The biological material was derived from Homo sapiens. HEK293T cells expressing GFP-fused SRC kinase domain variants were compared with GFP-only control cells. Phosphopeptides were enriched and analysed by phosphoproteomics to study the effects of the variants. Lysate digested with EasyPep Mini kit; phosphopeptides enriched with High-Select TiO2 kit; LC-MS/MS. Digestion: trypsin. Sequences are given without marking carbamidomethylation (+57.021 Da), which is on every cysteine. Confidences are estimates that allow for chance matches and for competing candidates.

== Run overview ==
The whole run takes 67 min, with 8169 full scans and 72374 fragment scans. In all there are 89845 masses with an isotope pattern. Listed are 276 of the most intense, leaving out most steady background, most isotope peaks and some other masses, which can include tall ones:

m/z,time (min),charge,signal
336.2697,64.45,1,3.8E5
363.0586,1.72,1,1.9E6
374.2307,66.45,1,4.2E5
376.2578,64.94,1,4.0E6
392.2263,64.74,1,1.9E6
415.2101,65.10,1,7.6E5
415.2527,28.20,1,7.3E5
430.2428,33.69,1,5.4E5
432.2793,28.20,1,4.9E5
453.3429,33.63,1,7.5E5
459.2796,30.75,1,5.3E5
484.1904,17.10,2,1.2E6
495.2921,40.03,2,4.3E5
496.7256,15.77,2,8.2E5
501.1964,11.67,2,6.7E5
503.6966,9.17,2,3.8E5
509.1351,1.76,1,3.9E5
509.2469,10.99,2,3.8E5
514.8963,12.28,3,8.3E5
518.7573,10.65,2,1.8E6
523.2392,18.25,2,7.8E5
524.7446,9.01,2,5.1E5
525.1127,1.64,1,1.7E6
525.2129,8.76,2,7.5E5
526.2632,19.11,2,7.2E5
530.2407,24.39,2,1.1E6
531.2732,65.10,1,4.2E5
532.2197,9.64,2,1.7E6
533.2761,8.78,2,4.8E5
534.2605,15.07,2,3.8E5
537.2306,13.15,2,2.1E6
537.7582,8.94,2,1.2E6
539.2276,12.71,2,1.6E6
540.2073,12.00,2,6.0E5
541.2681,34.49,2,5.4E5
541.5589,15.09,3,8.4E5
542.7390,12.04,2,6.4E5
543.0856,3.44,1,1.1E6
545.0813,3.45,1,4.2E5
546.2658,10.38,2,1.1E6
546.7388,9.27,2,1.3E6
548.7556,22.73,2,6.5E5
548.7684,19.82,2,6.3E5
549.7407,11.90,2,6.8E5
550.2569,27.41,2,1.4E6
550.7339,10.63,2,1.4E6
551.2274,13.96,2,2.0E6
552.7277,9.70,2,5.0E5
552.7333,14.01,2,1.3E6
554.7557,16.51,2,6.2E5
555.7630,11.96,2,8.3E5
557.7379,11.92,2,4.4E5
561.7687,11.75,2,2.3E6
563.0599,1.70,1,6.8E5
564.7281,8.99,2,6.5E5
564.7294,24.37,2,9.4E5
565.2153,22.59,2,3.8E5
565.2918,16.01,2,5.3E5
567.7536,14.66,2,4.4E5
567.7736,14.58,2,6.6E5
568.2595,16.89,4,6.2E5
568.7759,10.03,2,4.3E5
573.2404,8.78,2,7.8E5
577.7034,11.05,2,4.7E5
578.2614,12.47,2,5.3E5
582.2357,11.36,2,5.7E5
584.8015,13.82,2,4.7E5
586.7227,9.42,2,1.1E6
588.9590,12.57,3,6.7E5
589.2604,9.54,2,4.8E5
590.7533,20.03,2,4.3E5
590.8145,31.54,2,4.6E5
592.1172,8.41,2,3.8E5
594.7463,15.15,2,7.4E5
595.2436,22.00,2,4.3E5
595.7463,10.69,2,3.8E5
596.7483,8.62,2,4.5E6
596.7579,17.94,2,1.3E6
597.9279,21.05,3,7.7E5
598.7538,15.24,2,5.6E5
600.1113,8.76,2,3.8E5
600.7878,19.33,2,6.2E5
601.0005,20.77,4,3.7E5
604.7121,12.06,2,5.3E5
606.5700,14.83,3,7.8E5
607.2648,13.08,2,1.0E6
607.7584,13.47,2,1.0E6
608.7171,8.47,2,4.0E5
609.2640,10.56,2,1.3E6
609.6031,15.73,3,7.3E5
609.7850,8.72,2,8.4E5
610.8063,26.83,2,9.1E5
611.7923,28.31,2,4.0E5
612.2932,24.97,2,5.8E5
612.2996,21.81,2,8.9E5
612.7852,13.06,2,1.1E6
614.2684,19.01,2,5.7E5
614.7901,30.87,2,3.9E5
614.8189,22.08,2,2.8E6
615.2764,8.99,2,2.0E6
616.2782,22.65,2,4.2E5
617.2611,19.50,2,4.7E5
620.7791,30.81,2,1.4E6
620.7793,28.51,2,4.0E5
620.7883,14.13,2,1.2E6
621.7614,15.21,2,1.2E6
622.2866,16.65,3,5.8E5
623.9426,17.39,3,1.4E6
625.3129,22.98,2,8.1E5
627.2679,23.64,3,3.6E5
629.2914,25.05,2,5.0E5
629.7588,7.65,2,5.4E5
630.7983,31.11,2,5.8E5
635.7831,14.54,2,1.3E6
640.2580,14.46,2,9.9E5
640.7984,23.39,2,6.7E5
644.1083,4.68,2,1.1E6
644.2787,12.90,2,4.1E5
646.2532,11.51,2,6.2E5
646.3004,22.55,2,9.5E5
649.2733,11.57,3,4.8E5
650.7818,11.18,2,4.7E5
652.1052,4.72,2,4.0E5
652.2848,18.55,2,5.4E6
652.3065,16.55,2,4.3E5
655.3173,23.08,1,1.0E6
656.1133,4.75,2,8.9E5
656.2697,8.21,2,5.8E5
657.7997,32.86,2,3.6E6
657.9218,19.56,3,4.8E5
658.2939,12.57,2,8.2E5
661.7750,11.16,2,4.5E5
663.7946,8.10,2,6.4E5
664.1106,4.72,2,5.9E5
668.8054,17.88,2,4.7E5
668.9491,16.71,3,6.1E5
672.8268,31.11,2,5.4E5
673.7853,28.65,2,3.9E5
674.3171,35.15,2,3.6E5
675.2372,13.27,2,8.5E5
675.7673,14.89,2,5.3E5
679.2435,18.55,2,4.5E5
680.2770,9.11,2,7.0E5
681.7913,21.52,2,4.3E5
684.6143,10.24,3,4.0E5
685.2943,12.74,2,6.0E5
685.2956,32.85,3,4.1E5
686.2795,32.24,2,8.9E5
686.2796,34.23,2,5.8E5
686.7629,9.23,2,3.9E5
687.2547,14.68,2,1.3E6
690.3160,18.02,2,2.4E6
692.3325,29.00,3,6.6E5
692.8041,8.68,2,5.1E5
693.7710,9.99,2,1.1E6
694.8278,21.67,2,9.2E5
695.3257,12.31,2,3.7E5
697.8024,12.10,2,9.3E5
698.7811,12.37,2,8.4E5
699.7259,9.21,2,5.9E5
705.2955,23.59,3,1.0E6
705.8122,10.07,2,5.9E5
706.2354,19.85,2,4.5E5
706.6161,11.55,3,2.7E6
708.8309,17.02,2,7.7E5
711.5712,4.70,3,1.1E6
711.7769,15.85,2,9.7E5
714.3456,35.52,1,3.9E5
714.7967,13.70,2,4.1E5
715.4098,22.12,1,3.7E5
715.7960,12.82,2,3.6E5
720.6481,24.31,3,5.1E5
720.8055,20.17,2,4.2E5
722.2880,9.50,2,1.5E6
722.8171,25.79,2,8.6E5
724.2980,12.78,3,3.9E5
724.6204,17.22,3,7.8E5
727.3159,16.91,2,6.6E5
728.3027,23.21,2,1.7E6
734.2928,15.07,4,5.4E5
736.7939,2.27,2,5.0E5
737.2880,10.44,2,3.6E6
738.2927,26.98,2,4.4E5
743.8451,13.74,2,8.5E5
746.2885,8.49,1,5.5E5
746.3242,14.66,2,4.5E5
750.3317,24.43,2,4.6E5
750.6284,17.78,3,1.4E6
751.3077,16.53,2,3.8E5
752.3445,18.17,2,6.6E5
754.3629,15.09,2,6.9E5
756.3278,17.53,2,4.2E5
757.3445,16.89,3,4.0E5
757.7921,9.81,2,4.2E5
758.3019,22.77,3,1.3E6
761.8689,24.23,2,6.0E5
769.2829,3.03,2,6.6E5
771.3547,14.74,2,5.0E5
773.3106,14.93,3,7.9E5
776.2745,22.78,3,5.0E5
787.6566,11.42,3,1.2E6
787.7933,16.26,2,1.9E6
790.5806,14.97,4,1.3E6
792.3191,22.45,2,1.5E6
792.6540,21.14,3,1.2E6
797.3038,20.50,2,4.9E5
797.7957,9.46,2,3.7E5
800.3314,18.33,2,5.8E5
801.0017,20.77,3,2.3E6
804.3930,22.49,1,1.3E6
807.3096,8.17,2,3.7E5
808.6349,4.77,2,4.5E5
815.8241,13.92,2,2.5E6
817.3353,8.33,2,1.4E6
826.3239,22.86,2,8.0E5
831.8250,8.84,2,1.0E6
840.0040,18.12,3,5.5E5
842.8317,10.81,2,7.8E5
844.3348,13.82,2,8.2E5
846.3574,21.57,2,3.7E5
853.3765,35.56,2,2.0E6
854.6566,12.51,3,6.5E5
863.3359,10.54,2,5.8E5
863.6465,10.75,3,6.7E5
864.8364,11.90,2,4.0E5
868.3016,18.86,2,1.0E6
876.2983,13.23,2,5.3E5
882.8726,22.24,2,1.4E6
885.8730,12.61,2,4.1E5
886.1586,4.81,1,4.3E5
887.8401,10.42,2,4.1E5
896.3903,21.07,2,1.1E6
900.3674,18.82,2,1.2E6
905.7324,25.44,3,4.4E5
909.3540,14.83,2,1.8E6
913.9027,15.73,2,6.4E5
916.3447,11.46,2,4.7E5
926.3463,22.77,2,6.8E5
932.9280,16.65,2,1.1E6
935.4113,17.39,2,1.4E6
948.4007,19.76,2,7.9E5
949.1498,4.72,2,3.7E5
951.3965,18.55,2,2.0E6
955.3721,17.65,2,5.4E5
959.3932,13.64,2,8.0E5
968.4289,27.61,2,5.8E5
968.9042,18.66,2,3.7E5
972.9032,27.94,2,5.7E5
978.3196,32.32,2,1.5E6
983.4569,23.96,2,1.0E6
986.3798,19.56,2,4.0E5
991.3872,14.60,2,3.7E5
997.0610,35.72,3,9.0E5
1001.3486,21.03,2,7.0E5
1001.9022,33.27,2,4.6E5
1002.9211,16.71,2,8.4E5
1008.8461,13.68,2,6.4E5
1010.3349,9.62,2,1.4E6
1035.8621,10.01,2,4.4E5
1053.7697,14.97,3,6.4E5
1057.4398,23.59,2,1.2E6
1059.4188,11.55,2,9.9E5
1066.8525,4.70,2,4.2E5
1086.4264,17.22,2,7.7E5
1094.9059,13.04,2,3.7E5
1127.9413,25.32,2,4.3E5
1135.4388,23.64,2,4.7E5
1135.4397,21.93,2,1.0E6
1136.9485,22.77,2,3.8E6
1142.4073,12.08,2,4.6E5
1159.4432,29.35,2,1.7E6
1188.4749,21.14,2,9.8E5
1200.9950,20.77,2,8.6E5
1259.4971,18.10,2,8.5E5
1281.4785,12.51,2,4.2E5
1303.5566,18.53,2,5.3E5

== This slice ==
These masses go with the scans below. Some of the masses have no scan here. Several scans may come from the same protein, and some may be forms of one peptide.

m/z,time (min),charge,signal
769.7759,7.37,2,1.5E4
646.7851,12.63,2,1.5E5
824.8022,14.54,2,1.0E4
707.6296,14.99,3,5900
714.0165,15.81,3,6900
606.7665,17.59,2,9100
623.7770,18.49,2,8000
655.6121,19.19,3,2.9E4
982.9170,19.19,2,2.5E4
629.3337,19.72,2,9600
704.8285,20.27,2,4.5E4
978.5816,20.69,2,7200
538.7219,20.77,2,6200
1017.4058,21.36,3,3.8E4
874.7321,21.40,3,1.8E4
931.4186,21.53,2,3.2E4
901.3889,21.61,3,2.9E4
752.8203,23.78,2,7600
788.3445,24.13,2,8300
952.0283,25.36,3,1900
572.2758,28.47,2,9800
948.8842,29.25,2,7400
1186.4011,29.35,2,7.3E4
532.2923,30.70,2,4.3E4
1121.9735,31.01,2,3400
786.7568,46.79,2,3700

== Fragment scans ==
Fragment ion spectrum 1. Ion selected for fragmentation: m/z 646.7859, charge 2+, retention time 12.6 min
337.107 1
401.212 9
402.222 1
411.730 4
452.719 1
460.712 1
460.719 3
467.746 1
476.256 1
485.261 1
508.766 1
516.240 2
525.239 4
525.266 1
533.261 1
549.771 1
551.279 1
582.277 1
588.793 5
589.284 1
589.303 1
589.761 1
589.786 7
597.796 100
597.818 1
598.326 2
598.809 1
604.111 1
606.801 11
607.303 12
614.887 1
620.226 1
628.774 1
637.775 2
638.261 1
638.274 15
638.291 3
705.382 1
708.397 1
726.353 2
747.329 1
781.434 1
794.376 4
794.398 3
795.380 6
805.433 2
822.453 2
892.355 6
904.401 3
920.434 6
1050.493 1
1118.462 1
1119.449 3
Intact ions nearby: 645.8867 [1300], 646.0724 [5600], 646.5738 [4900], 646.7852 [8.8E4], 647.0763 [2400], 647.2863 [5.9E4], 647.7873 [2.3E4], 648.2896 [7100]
Best match: NEEPVRS[+79.9663]PER
Reliability: 99%
Other contenders: nothing close
Protein: SWI/SNF complex subunit SMARCC1 (SMARCC1, Q92922)
What each peak is: 597.796 (parent-H3PO4²⁺), 638.274 (parent-NH3²⁺), 401.212 (y3), 892.355 (b7), 920.434 (y7), 794.376 (b7-H3PO4), 411.730 (y7-H3PO4²⁺), 525.239 (y8²⁺), 460.719 (y7²⁺), 822.453 (y7-H3PO4), 516.240 (y8-H2O²⁺), 637.775 (parent-H2O²⁺), 476.256 (y8-H3PO4²⁺), 589.761 (y9²⁺)

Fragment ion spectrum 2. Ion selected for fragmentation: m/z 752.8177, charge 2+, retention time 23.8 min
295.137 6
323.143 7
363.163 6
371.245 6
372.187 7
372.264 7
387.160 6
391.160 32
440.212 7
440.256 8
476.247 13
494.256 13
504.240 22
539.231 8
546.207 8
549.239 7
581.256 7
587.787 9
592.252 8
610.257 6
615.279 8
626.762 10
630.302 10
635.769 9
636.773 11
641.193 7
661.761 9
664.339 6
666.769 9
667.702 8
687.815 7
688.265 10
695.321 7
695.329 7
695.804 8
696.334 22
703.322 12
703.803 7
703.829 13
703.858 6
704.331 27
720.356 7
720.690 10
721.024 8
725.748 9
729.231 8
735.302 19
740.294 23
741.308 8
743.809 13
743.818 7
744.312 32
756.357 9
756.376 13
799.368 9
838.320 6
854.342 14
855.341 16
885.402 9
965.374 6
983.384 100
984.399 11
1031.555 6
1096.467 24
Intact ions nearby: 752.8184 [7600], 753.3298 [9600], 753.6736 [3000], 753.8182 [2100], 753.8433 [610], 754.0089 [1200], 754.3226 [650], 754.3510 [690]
Best match: FSSSIENSDS[+79.9663]PVR
Reliability: 95%
Other contenders: nothing close
Protein: Supervillin (SVIL, O95425)
What each peak is: 983.384 (y8), 391.160 (b4-H2O), 744.312 (parent-NH3²⁺), 1096.467 (y9), 740.294 (y6), 504.240 (b5-H2O), 854.342 (y7), 703.829 (parent-H3PO4²⁺), 626.762 (y11-H2O²⁺), 630.302 (y12-H3PO4²⁺), 756.357 (y7-H3PO4), 885.402 (y8-H3PO4), 635.769 (y11²⁺), 592.252 (y10²⁺), 743.818 (parent-H2O²⁺), 965.374 (y8-H2O)

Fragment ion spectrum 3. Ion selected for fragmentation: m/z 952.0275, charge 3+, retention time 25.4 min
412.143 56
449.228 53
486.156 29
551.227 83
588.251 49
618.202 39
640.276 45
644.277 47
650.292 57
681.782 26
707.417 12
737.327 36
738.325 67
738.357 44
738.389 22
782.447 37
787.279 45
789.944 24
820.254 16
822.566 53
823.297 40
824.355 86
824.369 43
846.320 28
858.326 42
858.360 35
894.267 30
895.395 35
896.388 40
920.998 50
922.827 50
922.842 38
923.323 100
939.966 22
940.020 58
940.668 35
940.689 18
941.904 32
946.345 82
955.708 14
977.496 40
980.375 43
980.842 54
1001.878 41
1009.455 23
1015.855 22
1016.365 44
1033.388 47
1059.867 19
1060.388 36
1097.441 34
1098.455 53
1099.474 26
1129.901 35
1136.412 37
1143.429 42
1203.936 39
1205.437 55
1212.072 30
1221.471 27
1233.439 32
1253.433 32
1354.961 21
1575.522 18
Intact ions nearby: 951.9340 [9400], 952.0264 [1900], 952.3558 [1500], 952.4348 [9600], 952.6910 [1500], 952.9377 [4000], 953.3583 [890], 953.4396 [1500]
Best match: RY[+79.9663]EPYGMYSDDDANSDASSVCSER
Reliability: 40%
Other contenders: RYEPY[+79.9663]GMYSDDDANSDASSVCSER (confidence 35%); RYEPYGMY[+79.9663]SDDDANSDASSVCSER (confidence 15%)
Too few site-determining ions to place the modification firmly.
Protein: CLIP-associating protein 1 (CLASP1, Q7Z460)
What each peak is (best match): 923.323 (b15²⁺ isotope), 824.355 (y7), 551.227 (y4), 946.345 (parent-NH3³⁺), 650.292 (y5), 922.827 (b15²⁺), 1033.388 (y19²⁺), 1016.365 (b17²⁺ isotope), 1143.429 (b20-H2O²⁺), 737.327 (y6), 895.395 (y8), 1097.441 (y10), 846.320 (b6), 1015.855 (b17²⁺)

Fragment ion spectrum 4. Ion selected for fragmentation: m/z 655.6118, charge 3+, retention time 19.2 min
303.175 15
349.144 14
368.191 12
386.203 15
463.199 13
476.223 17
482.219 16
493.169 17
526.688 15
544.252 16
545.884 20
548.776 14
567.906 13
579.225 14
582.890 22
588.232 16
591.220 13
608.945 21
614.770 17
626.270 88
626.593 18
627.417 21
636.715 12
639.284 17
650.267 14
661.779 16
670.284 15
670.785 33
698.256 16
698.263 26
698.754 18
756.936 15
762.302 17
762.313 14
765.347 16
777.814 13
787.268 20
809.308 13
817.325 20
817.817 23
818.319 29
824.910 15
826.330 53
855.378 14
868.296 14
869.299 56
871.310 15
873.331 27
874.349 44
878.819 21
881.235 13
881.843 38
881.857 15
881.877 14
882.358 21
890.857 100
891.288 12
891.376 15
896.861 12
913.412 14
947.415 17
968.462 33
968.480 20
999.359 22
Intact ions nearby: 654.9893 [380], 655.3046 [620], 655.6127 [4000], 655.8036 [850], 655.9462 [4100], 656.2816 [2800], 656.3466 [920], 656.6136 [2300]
Best match: ALEQKPDDAQY[+79.9663]YCQR
Reliability: 99%
Other contenders: nothing close
Protein: Protein SGT1 homolog (SUGT1, Q9Y2Z0)
What each peak is: 890.857 (y13²⁺), 626.270 (y4), 869.299 (y5), 826.330 (y12²⁺), 881.843 (y13-H2O²⁺), 968.462 (b9), 818.319 (y12-NH3²⁺ isotope), 817.817 (y12-NH3²⁺), 817.325 (y12-H2O²⁺), 698.754 (y10²⁺ isotope), 476.223 (b9-NH3²⁺), 762.302 (y11²⁺), 661.779 (b11-NH3²⁺), 698.256 (y10²⁺), 670.284 (b11²⁺), 386.203 (EQK internal), 303.175 (y2), 548.776 (b10²⁺), 368.191 (EQK-H2O internal)

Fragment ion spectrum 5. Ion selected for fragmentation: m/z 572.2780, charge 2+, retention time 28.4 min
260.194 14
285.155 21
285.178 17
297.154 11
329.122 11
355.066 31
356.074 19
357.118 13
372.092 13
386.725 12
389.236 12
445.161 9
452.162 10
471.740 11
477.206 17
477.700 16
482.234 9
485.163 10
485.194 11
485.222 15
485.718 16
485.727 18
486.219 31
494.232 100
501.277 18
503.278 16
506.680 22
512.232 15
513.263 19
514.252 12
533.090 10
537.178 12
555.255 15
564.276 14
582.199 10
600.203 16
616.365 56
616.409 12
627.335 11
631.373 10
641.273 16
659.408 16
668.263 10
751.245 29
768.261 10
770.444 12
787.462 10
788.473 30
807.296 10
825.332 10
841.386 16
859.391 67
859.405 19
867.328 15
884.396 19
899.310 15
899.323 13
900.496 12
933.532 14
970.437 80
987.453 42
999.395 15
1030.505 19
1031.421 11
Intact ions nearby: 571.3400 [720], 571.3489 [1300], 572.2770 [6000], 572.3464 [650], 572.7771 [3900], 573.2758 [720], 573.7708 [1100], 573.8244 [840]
Best match: GVQY[+79.9663]LNEIK
Reliability: 99%
Other contenders: nothing close
Protein: Elongation factor 2 (EEF2, P13639)
What each peak is: 494.232 (y7²⁺), 970.437 (y7-NH3), 859.391 (y6), 616.365 (y5), 987.453 (y7), 285.155 (b3), 485.727 (y7-H2O²⁺ isotope), 485.718 (y7-NH3²⁺), 503.278 (y4), 600.203 (Y[+79.9663]LNE internal), 641.273 (b5), 841.386 (y6-H2O), 485.222 (y7-H2O²⁺), 867.328 (b7-NH3), 260.194 (y2), 389.236 (y3)

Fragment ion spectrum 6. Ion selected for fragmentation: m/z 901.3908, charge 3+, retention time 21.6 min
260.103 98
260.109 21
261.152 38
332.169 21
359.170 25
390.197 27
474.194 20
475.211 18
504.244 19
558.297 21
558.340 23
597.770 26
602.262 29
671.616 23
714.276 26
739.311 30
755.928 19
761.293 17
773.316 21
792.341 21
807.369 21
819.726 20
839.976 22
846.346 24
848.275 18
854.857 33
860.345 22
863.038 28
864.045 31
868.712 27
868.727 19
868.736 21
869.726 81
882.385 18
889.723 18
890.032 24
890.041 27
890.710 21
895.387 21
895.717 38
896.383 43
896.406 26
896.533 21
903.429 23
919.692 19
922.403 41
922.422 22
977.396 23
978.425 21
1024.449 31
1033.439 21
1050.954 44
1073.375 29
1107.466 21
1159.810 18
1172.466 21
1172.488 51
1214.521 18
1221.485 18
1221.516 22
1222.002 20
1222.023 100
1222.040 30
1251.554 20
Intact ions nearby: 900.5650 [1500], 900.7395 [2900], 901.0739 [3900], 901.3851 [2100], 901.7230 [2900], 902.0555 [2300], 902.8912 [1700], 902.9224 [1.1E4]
Best match: MQVDQEEPHVEEQQQQT[+79.9663]PAENK
Reliability: 90%
Other contenders: nothing close
Protein: Heat shock 70 kDa protein 4 (HSPA4, P34932)
What each peak is: 1222.023 (y20²⁺), 1172.488 (y19²⁺), 1050.954 (y17²⁺), 895.717 (parent-NH3³⁺), 261.152 (y2), 739.311 (y6), 602.262 (b5), 390.197 (y3), 714.276 (b6-NH3), 359.170 (b3), 977.396 (y8-H2O), 860.345 (b7), 558.297 (y5), 895.387 (parent-H2O³⁺), 260.109 (b2), 474.194 (b4), 1251.554 (y10), 868.727 (parent-H3PO4³⁺), 1221.485 (b20²⁺)

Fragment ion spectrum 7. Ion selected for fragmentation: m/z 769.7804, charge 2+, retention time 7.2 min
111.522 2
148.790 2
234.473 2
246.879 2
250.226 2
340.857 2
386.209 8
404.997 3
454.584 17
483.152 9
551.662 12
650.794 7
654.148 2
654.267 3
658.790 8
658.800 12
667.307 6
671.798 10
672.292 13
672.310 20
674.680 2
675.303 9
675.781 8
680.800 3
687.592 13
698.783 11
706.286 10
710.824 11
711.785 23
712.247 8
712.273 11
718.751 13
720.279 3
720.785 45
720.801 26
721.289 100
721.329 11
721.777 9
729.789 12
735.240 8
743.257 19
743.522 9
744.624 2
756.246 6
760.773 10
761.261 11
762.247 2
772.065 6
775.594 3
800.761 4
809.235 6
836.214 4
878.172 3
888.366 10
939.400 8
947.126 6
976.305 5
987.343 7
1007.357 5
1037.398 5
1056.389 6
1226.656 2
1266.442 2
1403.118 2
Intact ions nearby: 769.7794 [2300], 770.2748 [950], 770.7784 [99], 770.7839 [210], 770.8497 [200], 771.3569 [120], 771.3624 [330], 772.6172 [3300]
Best match: S[+79.9663]QGCSRETS[+79.9663]PNR
Reliability: 90%
Other contenders: nothing close
Protein: CLIP-associating protein 1 (CLASP1, Q7Z460)
What each peak is: 720.785 (parent-H3PO4²⁺), 761.261 (parent-NH3²⁺), 888.366 (b8-H3PO4), 760.773 (parent-H2O²⁺), 386.209 (y3), 939.400 (y7), 756.246 (b6), 654.267 (y5), 1266.442 (b11-H3PO4)

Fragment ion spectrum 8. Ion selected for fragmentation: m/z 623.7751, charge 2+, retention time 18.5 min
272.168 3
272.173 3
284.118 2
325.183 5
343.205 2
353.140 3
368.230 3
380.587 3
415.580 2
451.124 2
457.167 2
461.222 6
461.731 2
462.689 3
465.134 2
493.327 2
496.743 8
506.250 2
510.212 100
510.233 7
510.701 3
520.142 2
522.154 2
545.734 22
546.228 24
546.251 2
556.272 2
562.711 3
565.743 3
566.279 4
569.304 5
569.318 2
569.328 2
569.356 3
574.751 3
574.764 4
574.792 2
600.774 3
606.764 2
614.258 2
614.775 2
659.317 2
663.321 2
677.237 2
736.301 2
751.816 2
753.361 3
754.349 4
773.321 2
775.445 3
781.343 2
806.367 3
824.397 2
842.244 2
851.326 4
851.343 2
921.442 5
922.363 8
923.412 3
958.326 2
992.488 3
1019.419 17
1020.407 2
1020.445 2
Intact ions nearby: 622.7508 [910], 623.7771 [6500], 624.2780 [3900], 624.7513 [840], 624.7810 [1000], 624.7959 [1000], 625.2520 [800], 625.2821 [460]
Best match: GVAPADS[+79.9663]PEAPR
Reliability: 99%
Other contenders: nothing close
Protein: Ankyrin repeat and IBR domain-containing protein 1 (ANKIB1, Q9P2G1)
What each peak is: 510.212 (y9²⁺), 545.734 (y10²⁺), 1019.419 (y9), 922.363 (y8), 496.743 (y10-H3PO4²⁺), 461.222 (y9-H3PO4²⁺), 569.304 (y5), 325.183 (b4), 921.442 (y9-H3PO4), 851.326 (y7), 992.488 (y10-H3PO4), 753.361 (y7-H3PO4), 806.367 (b9-H3PO4), 272.173 (y2), 574.792 (parent-H3PO4²⁺), 343.205 (y3), 451.124 (PADS[+79.9663] internal), 736.301 (y6), 465.134 (S[+79.9663]PEA internal), 824.397 (y8-H3PO4), 614.775 (parent-H2O²⁺)

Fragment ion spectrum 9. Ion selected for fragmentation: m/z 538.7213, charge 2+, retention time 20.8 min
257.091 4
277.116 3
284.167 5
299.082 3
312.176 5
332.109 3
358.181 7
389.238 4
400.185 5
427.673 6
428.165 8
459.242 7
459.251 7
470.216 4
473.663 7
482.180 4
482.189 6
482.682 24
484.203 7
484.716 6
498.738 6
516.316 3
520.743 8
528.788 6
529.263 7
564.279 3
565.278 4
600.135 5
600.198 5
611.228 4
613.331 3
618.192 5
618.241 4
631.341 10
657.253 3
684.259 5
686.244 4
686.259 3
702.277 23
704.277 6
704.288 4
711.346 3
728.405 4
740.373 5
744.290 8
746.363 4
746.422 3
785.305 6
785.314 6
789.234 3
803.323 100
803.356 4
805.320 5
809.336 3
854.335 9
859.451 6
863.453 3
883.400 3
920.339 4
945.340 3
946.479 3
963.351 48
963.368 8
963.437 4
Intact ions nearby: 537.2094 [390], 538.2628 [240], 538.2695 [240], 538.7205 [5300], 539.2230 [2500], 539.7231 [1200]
Best match: ICTY[+79.9663]FHR
Reliability: 99%
Other contenders: nothing close
Protein: Denticleless protein homolog (DTL, Q9NZJ0)
What each peak is: 803.323 (y5), 963.351 (y6), 702.277 (y4), 459.242 (y3), 473.663 (y6-NH3²⁺), 785.314 (y5-H2O), 600.198 (b4-H2O), 618.192 (b4), 684.259 (y4-H2O), 312.176 (y2), 482.180 (y6²⁺), 945.340 (y6-H2O)

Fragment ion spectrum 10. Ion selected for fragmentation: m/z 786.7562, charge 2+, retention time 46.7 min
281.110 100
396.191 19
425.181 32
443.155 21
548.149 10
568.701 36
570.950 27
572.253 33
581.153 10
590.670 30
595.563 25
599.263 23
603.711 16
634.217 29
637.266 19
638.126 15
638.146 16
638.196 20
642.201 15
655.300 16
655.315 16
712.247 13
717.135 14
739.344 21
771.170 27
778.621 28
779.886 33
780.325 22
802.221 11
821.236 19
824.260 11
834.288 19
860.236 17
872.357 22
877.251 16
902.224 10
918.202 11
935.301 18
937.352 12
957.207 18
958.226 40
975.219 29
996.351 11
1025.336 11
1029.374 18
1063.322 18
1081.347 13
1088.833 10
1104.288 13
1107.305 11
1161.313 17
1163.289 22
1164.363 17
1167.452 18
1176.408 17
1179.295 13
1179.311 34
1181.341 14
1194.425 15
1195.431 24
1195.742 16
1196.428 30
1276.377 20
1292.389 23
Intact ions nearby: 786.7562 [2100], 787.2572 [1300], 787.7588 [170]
Best match: EES[+79.9663]DDDM[+15.9949]GFGLFD
Reliability: 60%
Other contenders: nothing close
Protein: Large ribosomal subunit protein P2 (RPLP2, P05387) (or a close relative), if the peptide is right
What each peak is: 281.110 (y2), 1179.311 (b10), 975.219 (b8), 771.170 (b6), 1292.389 (b11), 957.207 (b8-H2O), 1161.313 (b10-H2O), 877.251 (b8-H3PO4), 655.315 (y6), 638.126 (b5-H2O), 1194.425 (b11-H3PO4), 1081.347 (b10-H3PO4), 1104.288 (b9-H2O), 918.202 (b7)

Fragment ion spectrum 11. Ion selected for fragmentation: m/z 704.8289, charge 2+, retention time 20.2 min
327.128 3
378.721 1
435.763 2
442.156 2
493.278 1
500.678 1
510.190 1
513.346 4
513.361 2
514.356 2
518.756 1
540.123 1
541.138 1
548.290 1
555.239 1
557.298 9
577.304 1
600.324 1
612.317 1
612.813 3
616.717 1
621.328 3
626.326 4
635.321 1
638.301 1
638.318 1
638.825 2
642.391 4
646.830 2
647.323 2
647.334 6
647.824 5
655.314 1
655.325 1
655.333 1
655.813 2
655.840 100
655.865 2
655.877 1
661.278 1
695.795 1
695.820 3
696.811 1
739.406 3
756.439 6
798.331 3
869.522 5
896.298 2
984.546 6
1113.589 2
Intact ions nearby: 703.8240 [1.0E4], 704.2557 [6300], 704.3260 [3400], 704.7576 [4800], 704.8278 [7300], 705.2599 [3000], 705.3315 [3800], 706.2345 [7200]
Best match: S[+79.9663]QEDLNEPIKR
Reliability: 99%
Other contenders: nothing close
Protein: CLIP-associating protein 1 (CLASP1, Q7Z460)
What each peak is: 655.840 (parent-H3PO4²⁺), 557.298 (y9²⁺), 756.439 (y6), 984.546 (y8), 869.522 (y7), 642.391 (y5), 513.346 (y4), 612.813 (y10-NH3²⁺), 621.328 (y10²⁺), 798.331 (b7-H3PO4), 695.820 (parent-H2O²⁺), 327.128 (b3-H3PO4), 739.406 (y6-NH3), 442.156 (b4-H3PO4), 896.298 (b7), 1113.589 (y9), 540.123 (b4), 548.290 (y9-H2O²⁺), 612.317 (y10-H2O²⁺), 378.721 (y6²⁺), 555.239 (b5-H3PO4)

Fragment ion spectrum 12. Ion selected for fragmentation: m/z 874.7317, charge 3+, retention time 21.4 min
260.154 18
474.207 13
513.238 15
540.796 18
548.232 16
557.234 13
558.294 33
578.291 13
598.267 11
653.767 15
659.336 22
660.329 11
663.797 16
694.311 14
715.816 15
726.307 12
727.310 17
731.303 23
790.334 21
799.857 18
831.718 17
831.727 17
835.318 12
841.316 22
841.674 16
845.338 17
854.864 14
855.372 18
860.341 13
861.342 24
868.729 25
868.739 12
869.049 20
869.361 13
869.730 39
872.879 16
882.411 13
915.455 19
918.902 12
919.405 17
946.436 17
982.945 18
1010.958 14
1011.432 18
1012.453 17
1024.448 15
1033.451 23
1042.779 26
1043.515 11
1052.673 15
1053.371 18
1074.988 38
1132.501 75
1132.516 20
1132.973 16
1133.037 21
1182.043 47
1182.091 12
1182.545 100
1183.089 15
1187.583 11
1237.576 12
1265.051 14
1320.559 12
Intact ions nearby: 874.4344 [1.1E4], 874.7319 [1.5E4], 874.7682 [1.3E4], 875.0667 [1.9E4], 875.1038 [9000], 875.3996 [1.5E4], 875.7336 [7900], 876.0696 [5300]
Compared with scan 6, the neutral mass is about 79.98 Da lighter. The peaks in common include scan 6's b7 and y5. Moved by the same mass, divided by the ion's charge: that scan's y6 to 659.336, y17²⁺ to 1010.958, y19²⁺ to 1132.501, y20²⁺ to 1182.043.
Best match: MQVDQEEPHVEEQQQQTPAENK
Reliability: 99%
Other contenders: nothing close
Protein: Heat shock 70 kDa protein 4 (HSPA4, P34932)
What each peak is: 1182.545 (y20²⁺ isotope), 1132.501 (y19²⁺), 1182.043 (y20²⁺), 1074.988 (y18²⁺), 558.294 (y5), 868.729 (parent-H2O³⁺), 731.303 (b6), 659.336 (y6), 790.334 (b13²⁺), 869.049 (parent-NH3³⁺), 915.455 (y8), 946.436 (y16²⁺), 1024.448 (b17-NH3²⁺), 513.238 (QQQQ internal), 1010.958 (y17²⁺), 860.341 (b7), 474.207 (b4), 1237.576 (y21-NH3²⁺), 726.307 (b12²⁺), 1043.515 (y9)

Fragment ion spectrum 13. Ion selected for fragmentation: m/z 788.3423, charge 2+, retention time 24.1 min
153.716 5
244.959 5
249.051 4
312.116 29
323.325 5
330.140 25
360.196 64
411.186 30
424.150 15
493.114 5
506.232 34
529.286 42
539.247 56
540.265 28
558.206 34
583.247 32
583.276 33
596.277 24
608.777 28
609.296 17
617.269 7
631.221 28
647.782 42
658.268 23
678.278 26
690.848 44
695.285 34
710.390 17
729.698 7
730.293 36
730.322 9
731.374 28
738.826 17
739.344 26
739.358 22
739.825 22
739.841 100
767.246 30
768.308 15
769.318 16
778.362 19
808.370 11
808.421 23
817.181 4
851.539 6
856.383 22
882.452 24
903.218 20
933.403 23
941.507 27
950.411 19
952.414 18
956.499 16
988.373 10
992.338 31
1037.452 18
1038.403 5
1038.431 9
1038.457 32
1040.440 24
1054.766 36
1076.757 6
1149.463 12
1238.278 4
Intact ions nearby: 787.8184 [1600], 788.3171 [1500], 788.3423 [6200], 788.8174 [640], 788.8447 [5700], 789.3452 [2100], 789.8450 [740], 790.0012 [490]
Best match: [-17.0265]-QVAEQGGDLS[+79.9663]PAANR
Reliability: 99%
Other contenders: nothing close
Protein: Serine/threonine-protein kinase 10 (STK10, O94804)
What each peak is: 360.196 (y3), 539.247 (b5), 647.782 (y12²⁺), 695.285 (y6), 583.247 (y11²⁺), 411.186 (b4), 596.277 (b6), 882.452 (y9-H3PO4), 739.358 (parent-H3PO4²⁺), 950.411 (b10-H3PO4), 1037.452 (y10), 710.390 (y7-H3PO4), 768.308 (b8), 808.370 (y7)

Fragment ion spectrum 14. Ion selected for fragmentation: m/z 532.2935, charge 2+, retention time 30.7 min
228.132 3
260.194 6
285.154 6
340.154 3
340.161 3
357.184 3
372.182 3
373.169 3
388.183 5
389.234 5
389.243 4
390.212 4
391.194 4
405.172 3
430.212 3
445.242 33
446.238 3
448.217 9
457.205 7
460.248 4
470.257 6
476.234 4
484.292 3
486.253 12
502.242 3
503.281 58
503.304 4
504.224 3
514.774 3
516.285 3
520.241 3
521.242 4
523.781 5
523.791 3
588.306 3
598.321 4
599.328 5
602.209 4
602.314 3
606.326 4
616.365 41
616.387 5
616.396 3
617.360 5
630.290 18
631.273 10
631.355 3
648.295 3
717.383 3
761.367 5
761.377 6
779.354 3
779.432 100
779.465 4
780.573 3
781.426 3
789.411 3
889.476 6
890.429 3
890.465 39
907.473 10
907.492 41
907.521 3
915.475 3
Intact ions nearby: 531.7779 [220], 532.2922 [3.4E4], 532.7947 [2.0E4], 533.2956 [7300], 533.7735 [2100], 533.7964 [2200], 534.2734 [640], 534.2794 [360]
Relative to scan 5, the neutral mass is about 79.97 Da lighter. The peaks in common include scan 5's b3, y2, y3, y4 and y5. Moved by the same mass: scan 5's y6 to 779.432, y7 to 907.492.
Best match: GVQYLNEIK
Reliability: 99%
Other contenders: nothing close
Protein: Elongation factor 2 (EEF2, P13639)
What each peak is: 779.432 (y6), 503.281 (y4), 907.492 (y7), 616.365 (y5), 890.465 (y7-NH3), 445.242 (y7-H2O²⁺), 486.253 (y4-NH3), 448.217 (b4), 285.154 (b3), 260.194 (y2), 889.476 (y7-H2O), 470.257 (LNEI internal), 599.328 (y5-NH3), 523.781 (parent-NH3²⁺), 389.243 (y3), 390.212 (y6²⁺), 391.194 (VQY internal), 520.241 (YLNE internal), 430.212 (b4-H2O), 228.132 (VQ internal)

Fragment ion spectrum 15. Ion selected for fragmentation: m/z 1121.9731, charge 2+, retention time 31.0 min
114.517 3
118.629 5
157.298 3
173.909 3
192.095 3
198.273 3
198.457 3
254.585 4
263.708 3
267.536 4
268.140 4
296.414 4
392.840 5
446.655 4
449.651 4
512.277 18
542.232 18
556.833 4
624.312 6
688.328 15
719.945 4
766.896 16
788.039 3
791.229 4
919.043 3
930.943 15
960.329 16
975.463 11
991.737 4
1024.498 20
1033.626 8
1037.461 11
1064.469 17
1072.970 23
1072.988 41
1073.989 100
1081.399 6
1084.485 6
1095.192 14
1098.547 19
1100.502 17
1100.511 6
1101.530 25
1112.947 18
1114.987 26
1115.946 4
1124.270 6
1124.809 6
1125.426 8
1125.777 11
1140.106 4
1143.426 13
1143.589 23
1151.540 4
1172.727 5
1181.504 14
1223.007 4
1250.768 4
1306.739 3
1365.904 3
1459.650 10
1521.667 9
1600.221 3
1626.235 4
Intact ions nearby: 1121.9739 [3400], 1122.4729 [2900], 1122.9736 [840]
Best match: S[+79.9663]ESPFRETEPLVS[+79.9663]PHQDK
Reliability: 50%
Other contenders: SES[+79.9663]PFRETEPLVS[+79.9663]PHQDK (confidence 5%)
Too few site-determining ions to place the modification firmly.
Protein: Histone-lysine N-methyltransferase SETD2 (SETD2, Q9BYW2), if the peptide is right
What each peak is (best match): 1072.988 (parent-H3PO4²⁺), 1143.426 (b9), 1459.650 (y12), 1521.667 (b13-H3PO4), 1125.426 (b9-H2O), 624.312 (y5), 1100.511 (y9)

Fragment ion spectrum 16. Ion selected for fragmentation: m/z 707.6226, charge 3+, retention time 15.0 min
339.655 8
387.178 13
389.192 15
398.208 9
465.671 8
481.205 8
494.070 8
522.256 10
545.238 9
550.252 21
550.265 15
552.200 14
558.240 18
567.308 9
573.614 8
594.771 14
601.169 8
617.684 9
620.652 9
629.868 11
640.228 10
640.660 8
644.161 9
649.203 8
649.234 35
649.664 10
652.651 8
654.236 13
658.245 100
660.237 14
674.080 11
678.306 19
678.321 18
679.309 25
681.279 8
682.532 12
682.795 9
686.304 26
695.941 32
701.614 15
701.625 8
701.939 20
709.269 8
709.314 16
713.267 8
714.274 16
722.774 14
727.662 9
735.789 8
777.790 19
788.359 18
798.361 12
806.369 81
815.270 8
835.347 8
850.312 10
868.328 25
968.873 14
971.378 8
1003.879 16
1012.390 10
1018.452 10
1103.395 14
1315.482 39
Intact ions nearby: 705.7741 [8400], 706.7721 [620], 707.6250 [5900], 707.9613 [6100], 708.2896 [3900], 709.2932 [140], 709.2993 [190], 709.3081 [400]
Best match: PSTTYQQPDSSY[+79.9663]GACGGHK
Reliability: 98%
Other contenders: nothing close
Protein: Histone-lysine N-methyltransferase SETD2 (SETD2, Q9BYW2)
What each peak is: 658.245 (y12²⁺), 806.369 (b7), 1315.482 (y12), 649.234 (y12-H2O²⁺), 686.304 (y7), 550.252 (b5), 701.939 (parent-NH3³⁺), 777.790 (y14-NH3²⁺), 678.306 (b6), 788.359 (b7-H2O), 558.240 (y5), 1003.879 (y18-NH3²⁺), 701.614 (parent-H2O³⁺), 1103.395 (y10), 552.200 (y10²⁺), 968.873 (y17²⁺), 1018.452 (b9), 522.256 (a5), 1012.390 (y18²⁺), 398.208 (y4), 713.267 (y13-H2O²⁺)

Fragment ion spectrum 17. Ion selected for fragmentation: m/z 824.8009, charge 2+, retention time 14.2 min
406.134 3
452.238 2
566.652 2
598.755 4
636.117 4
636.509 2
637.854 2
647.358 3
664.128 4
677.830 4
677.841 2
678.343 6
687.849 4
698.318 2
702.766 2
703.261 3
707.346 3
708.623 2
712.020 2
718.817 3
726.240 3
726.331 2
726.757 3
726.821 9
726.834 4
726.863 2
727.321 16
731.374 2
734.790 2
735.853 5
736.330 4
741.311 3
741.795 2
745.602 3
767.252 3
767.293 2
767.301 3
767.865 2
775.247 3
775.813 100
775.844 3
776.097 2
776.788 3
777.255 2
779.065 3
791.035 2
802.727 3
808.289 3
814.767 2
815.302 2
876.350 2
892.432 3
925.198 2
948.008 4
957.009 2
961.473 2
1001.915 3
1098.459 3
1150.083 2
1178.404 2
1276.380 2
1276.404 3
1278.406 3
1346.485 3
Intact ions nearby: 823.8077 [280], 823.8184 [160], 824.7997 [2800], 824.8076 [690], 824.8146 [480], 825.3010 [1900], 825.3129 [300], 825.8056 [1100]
Best match: no confident match

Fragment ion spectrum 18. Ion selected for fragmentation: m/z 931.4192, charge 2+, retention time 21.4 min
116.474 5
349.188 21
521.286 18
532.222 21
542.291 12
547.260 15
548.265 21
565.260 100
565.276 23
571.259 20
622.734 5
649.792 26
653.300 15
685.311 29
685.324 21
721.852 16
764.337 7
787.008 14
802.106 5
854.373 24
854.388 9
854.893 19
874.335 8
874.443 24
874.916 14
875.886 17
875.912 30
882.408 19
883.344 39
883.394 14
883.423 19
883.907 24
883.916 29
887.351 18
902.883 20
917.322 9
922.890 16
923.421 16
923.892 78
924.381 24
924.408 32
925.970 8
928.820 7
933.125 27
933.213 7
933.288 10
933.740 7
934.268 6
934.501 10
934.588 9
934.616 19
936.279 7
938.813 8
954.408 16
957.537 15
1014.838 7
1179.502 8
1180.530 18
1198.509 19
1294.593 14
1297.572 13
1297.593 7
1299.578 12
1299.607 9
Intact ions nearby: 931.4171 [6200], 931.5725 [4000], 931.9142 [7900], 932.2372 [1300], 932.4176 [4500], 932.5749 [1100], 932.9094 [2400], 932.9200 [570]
Best match: GPPPTDPY[+79.9663]GRPPPYDR
Reliability: 30%
Other contenders: GPPPTDPYGRPPPY[+79.9663]DR (confidence 25%)
Too few site-determining ions to place the modification firmly.
Protein: Cleavage and polyadenylation specificity factor subunit 6 (CPSF6, Q16630), if the peptide is right
What each peak is (best match): 565.260 (b6), 854.373 (y14²⁺), 349.188 (b4), 1198.509 (b11-NH3), 887.351 (b8-H2O), 922.890 (parent-NH3²⁺), 547.260 (b6-H2O), 1297.572 (y10)

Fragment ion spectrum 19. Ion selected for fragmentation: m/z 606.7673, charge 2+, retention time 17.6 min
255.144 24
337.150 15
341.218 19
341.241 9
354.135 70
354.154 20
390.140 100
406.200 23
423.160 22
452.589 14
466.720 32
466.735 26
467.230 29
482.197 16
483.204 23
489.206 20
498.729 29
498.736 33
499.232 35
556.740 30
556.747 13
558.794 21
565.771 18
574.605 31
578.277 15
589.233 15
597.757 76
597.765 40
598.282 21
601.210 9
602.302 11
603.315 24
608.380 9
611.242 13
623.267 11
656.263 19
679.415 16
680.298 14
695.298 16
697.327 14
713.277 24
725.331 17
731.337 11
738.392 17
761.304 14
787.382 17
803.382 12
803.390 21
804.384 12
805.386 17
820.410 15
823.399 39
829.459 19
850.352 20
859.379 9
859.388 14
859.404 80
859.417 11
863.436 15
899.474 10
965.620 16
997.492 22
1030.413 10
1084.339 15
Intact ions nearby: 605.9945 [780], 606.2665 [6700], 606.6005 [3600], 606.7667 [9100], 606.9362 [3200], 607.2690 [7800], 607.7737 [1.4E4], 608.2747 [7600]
Best match: TDHGAEIVY[+79.9663]K
Reliability: 99%
Other contenders: nothing close
Protein: Microtubule-associated protein tau (MAPT, P10636)
What each peak is: 390.140 (y2), 859.404 (y7), 354.135 (b3), 597.765 (parent-H2O²⁺), 823.399 (b8), 499.232 (y8²⁺ isotope), 498.729 (y8²⁺), 489.206 (y3), 805.386 (b8-H2O), 482.197 (b5), 611.242 (b6), 602.302 (y4), 731.337 (y5)

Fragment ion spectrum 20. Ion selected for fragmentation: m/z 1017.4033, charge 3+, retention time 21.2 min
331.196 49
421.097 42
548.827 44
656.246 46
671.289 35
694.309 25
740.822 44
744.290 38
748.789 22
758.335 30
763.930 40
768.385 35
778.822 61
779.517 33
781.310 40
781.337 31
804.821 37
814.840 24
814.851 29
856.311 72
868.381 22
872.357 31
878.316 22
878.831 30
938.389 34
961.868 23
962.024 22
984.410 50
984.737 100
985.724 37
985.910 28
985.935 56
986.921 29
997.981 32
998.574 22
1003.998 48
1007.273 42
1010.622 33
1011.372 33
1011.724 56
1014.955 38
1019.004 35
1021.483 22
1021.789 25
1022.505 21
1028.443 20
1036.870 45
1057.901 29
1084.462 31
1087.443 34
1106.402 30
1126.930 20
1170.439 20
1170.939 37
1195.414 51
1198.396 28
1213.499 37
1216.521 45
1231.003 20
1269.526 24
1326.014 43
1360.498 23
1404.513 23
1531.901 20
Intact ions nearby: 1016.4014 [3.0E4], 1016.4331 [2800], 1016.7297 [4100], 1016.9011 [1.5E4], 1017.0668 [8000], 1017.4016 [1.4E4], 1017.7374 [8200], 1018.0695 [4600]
Best match: ASHPTAESSSEQGASEADIDSDSGY[+79.9663]CSPK
Reliability: 40%
Other contenders: ASHPTAESSSEQGASEADIDSDS[+79.9663]GYCSPK (confidence 35%); ASHPTAESSSEQGASEADIDSDSGYCS[+79.9663]PK (confidence 10%); ASHPTAESSSEQGASEADIDS[+79.9663]DSGYCSPK (confidence 5%)
Too few site-determining ions to place the modification firmly.
Protein: Selenocysteine insertion sequence-binding protein 2-like (SECISBP2L, Q93073)
What each peak is (best match): 984.737 (parent-H3PO4³⁺), 778.822 (b16²⁺), 1011.724 (parent-NH3³⁺), 1195.414 (y10), 331.196 (y3), 1170.939 (y22-NH3²⁺ isotope), 781.337 (b8), 1084.462 (b11), 985.910 (b20²⁺), 694.309 (b7), 1269.526 (b13), 1360.498 (b26²⁺), 868.381 (b9), 878.316 (y7), 1170.439 (y22-NH3²⁺), 1126.930 (y21-NH3²⁺)

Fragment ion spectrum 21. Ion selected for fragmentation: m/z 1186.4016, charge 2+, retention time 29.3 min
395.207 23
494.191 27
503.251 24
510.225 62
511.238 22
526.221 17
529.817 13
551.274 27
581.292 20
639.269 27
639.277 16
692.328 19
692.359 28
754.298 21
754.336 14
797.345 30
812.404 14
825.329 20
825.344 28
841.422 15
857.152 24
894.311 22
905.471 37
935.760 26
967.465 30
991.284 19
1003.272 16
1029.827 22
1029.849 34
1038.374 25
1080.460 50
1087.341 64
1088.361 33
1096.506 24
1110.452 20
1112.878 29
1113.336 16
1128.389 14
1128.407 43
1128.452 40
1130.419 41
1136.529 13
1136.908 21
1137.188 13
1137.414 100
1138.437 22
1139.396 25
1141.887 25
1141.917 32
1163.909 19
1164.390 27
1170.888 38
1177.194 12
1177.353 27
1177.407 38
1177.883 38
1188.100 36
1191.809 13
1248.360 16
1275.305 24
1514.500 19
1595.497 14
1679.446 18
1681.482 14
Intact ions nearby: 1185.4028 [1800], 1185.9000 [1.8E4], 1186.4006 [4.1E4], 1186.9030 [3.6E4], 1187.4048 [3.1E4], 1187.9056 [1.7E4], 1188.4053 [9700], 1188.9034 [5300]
Best match: no peptide assigned

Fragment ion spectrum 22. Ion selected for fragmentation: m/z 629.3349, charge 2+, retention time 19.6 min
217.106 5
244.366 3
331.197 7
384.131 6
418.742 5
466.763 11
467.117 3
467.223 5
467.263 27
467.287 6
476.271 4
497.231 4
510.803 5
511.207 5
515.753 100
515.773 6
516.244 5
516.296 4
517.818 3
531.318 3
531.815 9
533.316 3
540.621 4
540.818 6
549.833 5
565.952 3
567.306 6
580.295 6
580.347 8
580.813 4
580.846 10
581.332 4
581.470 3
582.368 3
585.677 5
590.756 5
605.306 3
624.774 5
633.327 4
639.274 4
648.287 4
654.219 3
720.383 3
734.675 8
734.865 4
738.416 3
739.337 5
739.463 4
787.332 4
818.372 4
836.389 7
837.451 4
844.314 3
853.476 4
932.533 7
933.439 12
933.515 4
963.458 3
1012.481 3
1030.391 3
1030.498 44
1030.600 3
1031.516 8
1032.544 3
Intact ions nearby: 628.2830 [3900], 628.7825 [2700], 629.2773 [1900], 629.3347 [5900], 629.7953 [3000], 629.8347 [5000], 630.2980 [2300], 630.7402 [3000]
Best match: VKPPPQIS[+79.9663]PSK
Reliability: 98%
Other contenders: nothing close
Protein: BCAS3 microtubule associated cell migration factor (BCAS3, Q9H6U6)
What each peak is: 515.753 (y9²⁺), 1030.498 (y9), 933.439 (y8), 466.763 (y9-H3PO4²⁺), 580.846 (parent-H3PO4²⁺ isotope), 580.347 (parent-H3PO4²⁺), 836.389 (y7), 331.197 (y3), 467.223 (y8²⁺), 739.337 (y6), 818.372 (y7-H2O), 738.416 (y7-H3PO4), 1012.481 (y9-H2O)

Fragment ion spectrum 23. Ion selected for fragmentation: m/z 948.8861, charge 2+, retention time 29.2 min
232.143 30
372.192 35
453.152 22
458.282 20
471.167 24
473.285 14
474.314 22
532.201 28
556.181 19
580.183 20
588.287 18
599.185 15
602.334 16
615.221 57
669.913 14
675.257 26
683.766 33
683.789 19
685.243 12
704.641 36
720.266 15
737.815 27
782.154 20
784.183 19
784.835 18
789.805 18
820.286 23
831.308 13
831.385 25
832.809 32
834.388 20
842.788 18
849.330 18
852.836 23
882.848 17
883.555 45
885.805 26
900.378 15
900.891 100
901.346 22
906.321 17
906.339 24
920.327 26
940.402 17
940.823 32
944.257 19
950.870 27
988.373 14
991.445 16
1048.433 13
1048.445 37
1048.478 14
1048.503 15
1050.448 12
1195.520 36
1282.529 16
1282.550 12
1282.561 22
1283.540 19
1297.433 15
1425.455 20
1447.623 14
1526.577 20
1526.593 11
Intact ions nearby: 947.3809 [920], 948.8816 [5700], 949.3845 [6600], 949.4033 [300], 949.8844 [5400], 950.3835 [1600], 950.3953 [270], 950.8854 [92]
Best match: SGQVY[+79.9663]SFGCNDEGALGR
Reliability: 99%
Other contenders: nothing close
Protein: Regulator of chromosome condensation (RCC1, P18754)
What each peak is: 615.221 (b5), 1048.445 (y10), 1195.520 (y11), 372.192 (b4), 232.143 (y2), 831.385 (y8), 471.167 (QVY[+79.9663] internal), 906.339 (b8), 849.330 (b7), 991.445 (y9), 602.334 (y6), 473.285 (y5), 831.308 (b7-H2O), 1282.550 (y12)

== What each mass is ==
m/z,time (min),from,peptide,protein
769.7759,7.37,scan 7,S[+79.9663]QGCSRETS[+79.9663]PNR,CLASP1
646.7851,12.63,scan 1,NEEPVRS[+79.9663]PER,SMARCC1
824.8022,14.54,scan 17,unlabelled,-
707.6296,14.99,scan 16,PSTTYQQPDSSY[+79.9663]GACGGHK,SETD2
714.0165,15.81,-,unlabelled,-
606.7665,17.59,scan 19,TDHGAEIVY[+79.9663]K,MAPT
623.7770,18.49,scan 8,GVAPADS[+79.9663]PEAPR,ANKIB1
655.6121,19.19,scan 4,ALEQKPDDAQY[+79.9663]YCQR,SUGT1
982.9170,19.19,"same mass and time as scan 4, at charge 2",ALEQKPDDAQY[+79.9663]YCQR,SUGT1
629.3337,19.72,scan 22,VKPPPQIS[+79.9663]PSK,BCAS3
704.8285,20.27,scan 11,S[+79.9663]QEDLNEPIKR,CLASP1
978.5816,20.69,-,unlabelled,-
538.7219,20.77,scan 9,ICTY[+79.9663]FHR,DTL
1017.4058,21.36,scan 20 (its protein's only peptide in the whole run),ASHPTAESSSEQGASEADIDSDSGY[+79.9663]CSPK (site uncertain),SECISBP2L (rests on one peptide)
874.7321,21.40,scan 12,MQVDQEEPHVEEQQQQTPAENK,HSPA4
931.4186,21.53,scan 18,GPPPTDPY[+79.9663]GRPPPYDR (only a guess),"CPSF6, if the peptide is right"
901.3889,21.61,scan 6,MQVDQEEPHVEEQQQQT[+79.9663]PAENK,HSPA4
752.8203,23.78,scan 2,FSSSIENSDS[+79.9663]PVR,SVIL
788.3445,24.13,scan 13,[-17.0265]-QVAEQGGDLS[+79.9663]PAANR,STK10
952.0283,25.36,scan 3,RY[+79.9663]EPYGMYSDDDANSDASSVCSER (site uncertain),CLASP1
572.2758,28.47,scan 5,GVQY[+79.9663]LNEIK,EEF2
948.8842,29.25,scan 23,SGQVY[+79.9663]SFGCNDEGALGR,RCC1
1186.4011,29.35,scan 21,unlabelled,-
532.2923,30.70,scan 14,GVQYLNEIK,EEF2
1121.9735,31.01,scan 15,S[+79.9663]ESPFRETEPLVS[+79.9663]PHQDK (uncertain),"SETD2, if the peptide is right"
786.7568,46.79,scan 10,EES[+79.9663]DDDM[+15.9949]GFGLFD (uncertain),"RPLP2 (or a close relative), if the peptide is right"

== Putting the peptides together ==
- Scans 3, 7 and 11: 3 peptides of CLIP-associating protein 1 (CLASP1, Q7Z460). These scans cover residues 723-734, 815-838 and 1196-1206 of its 1538 residues.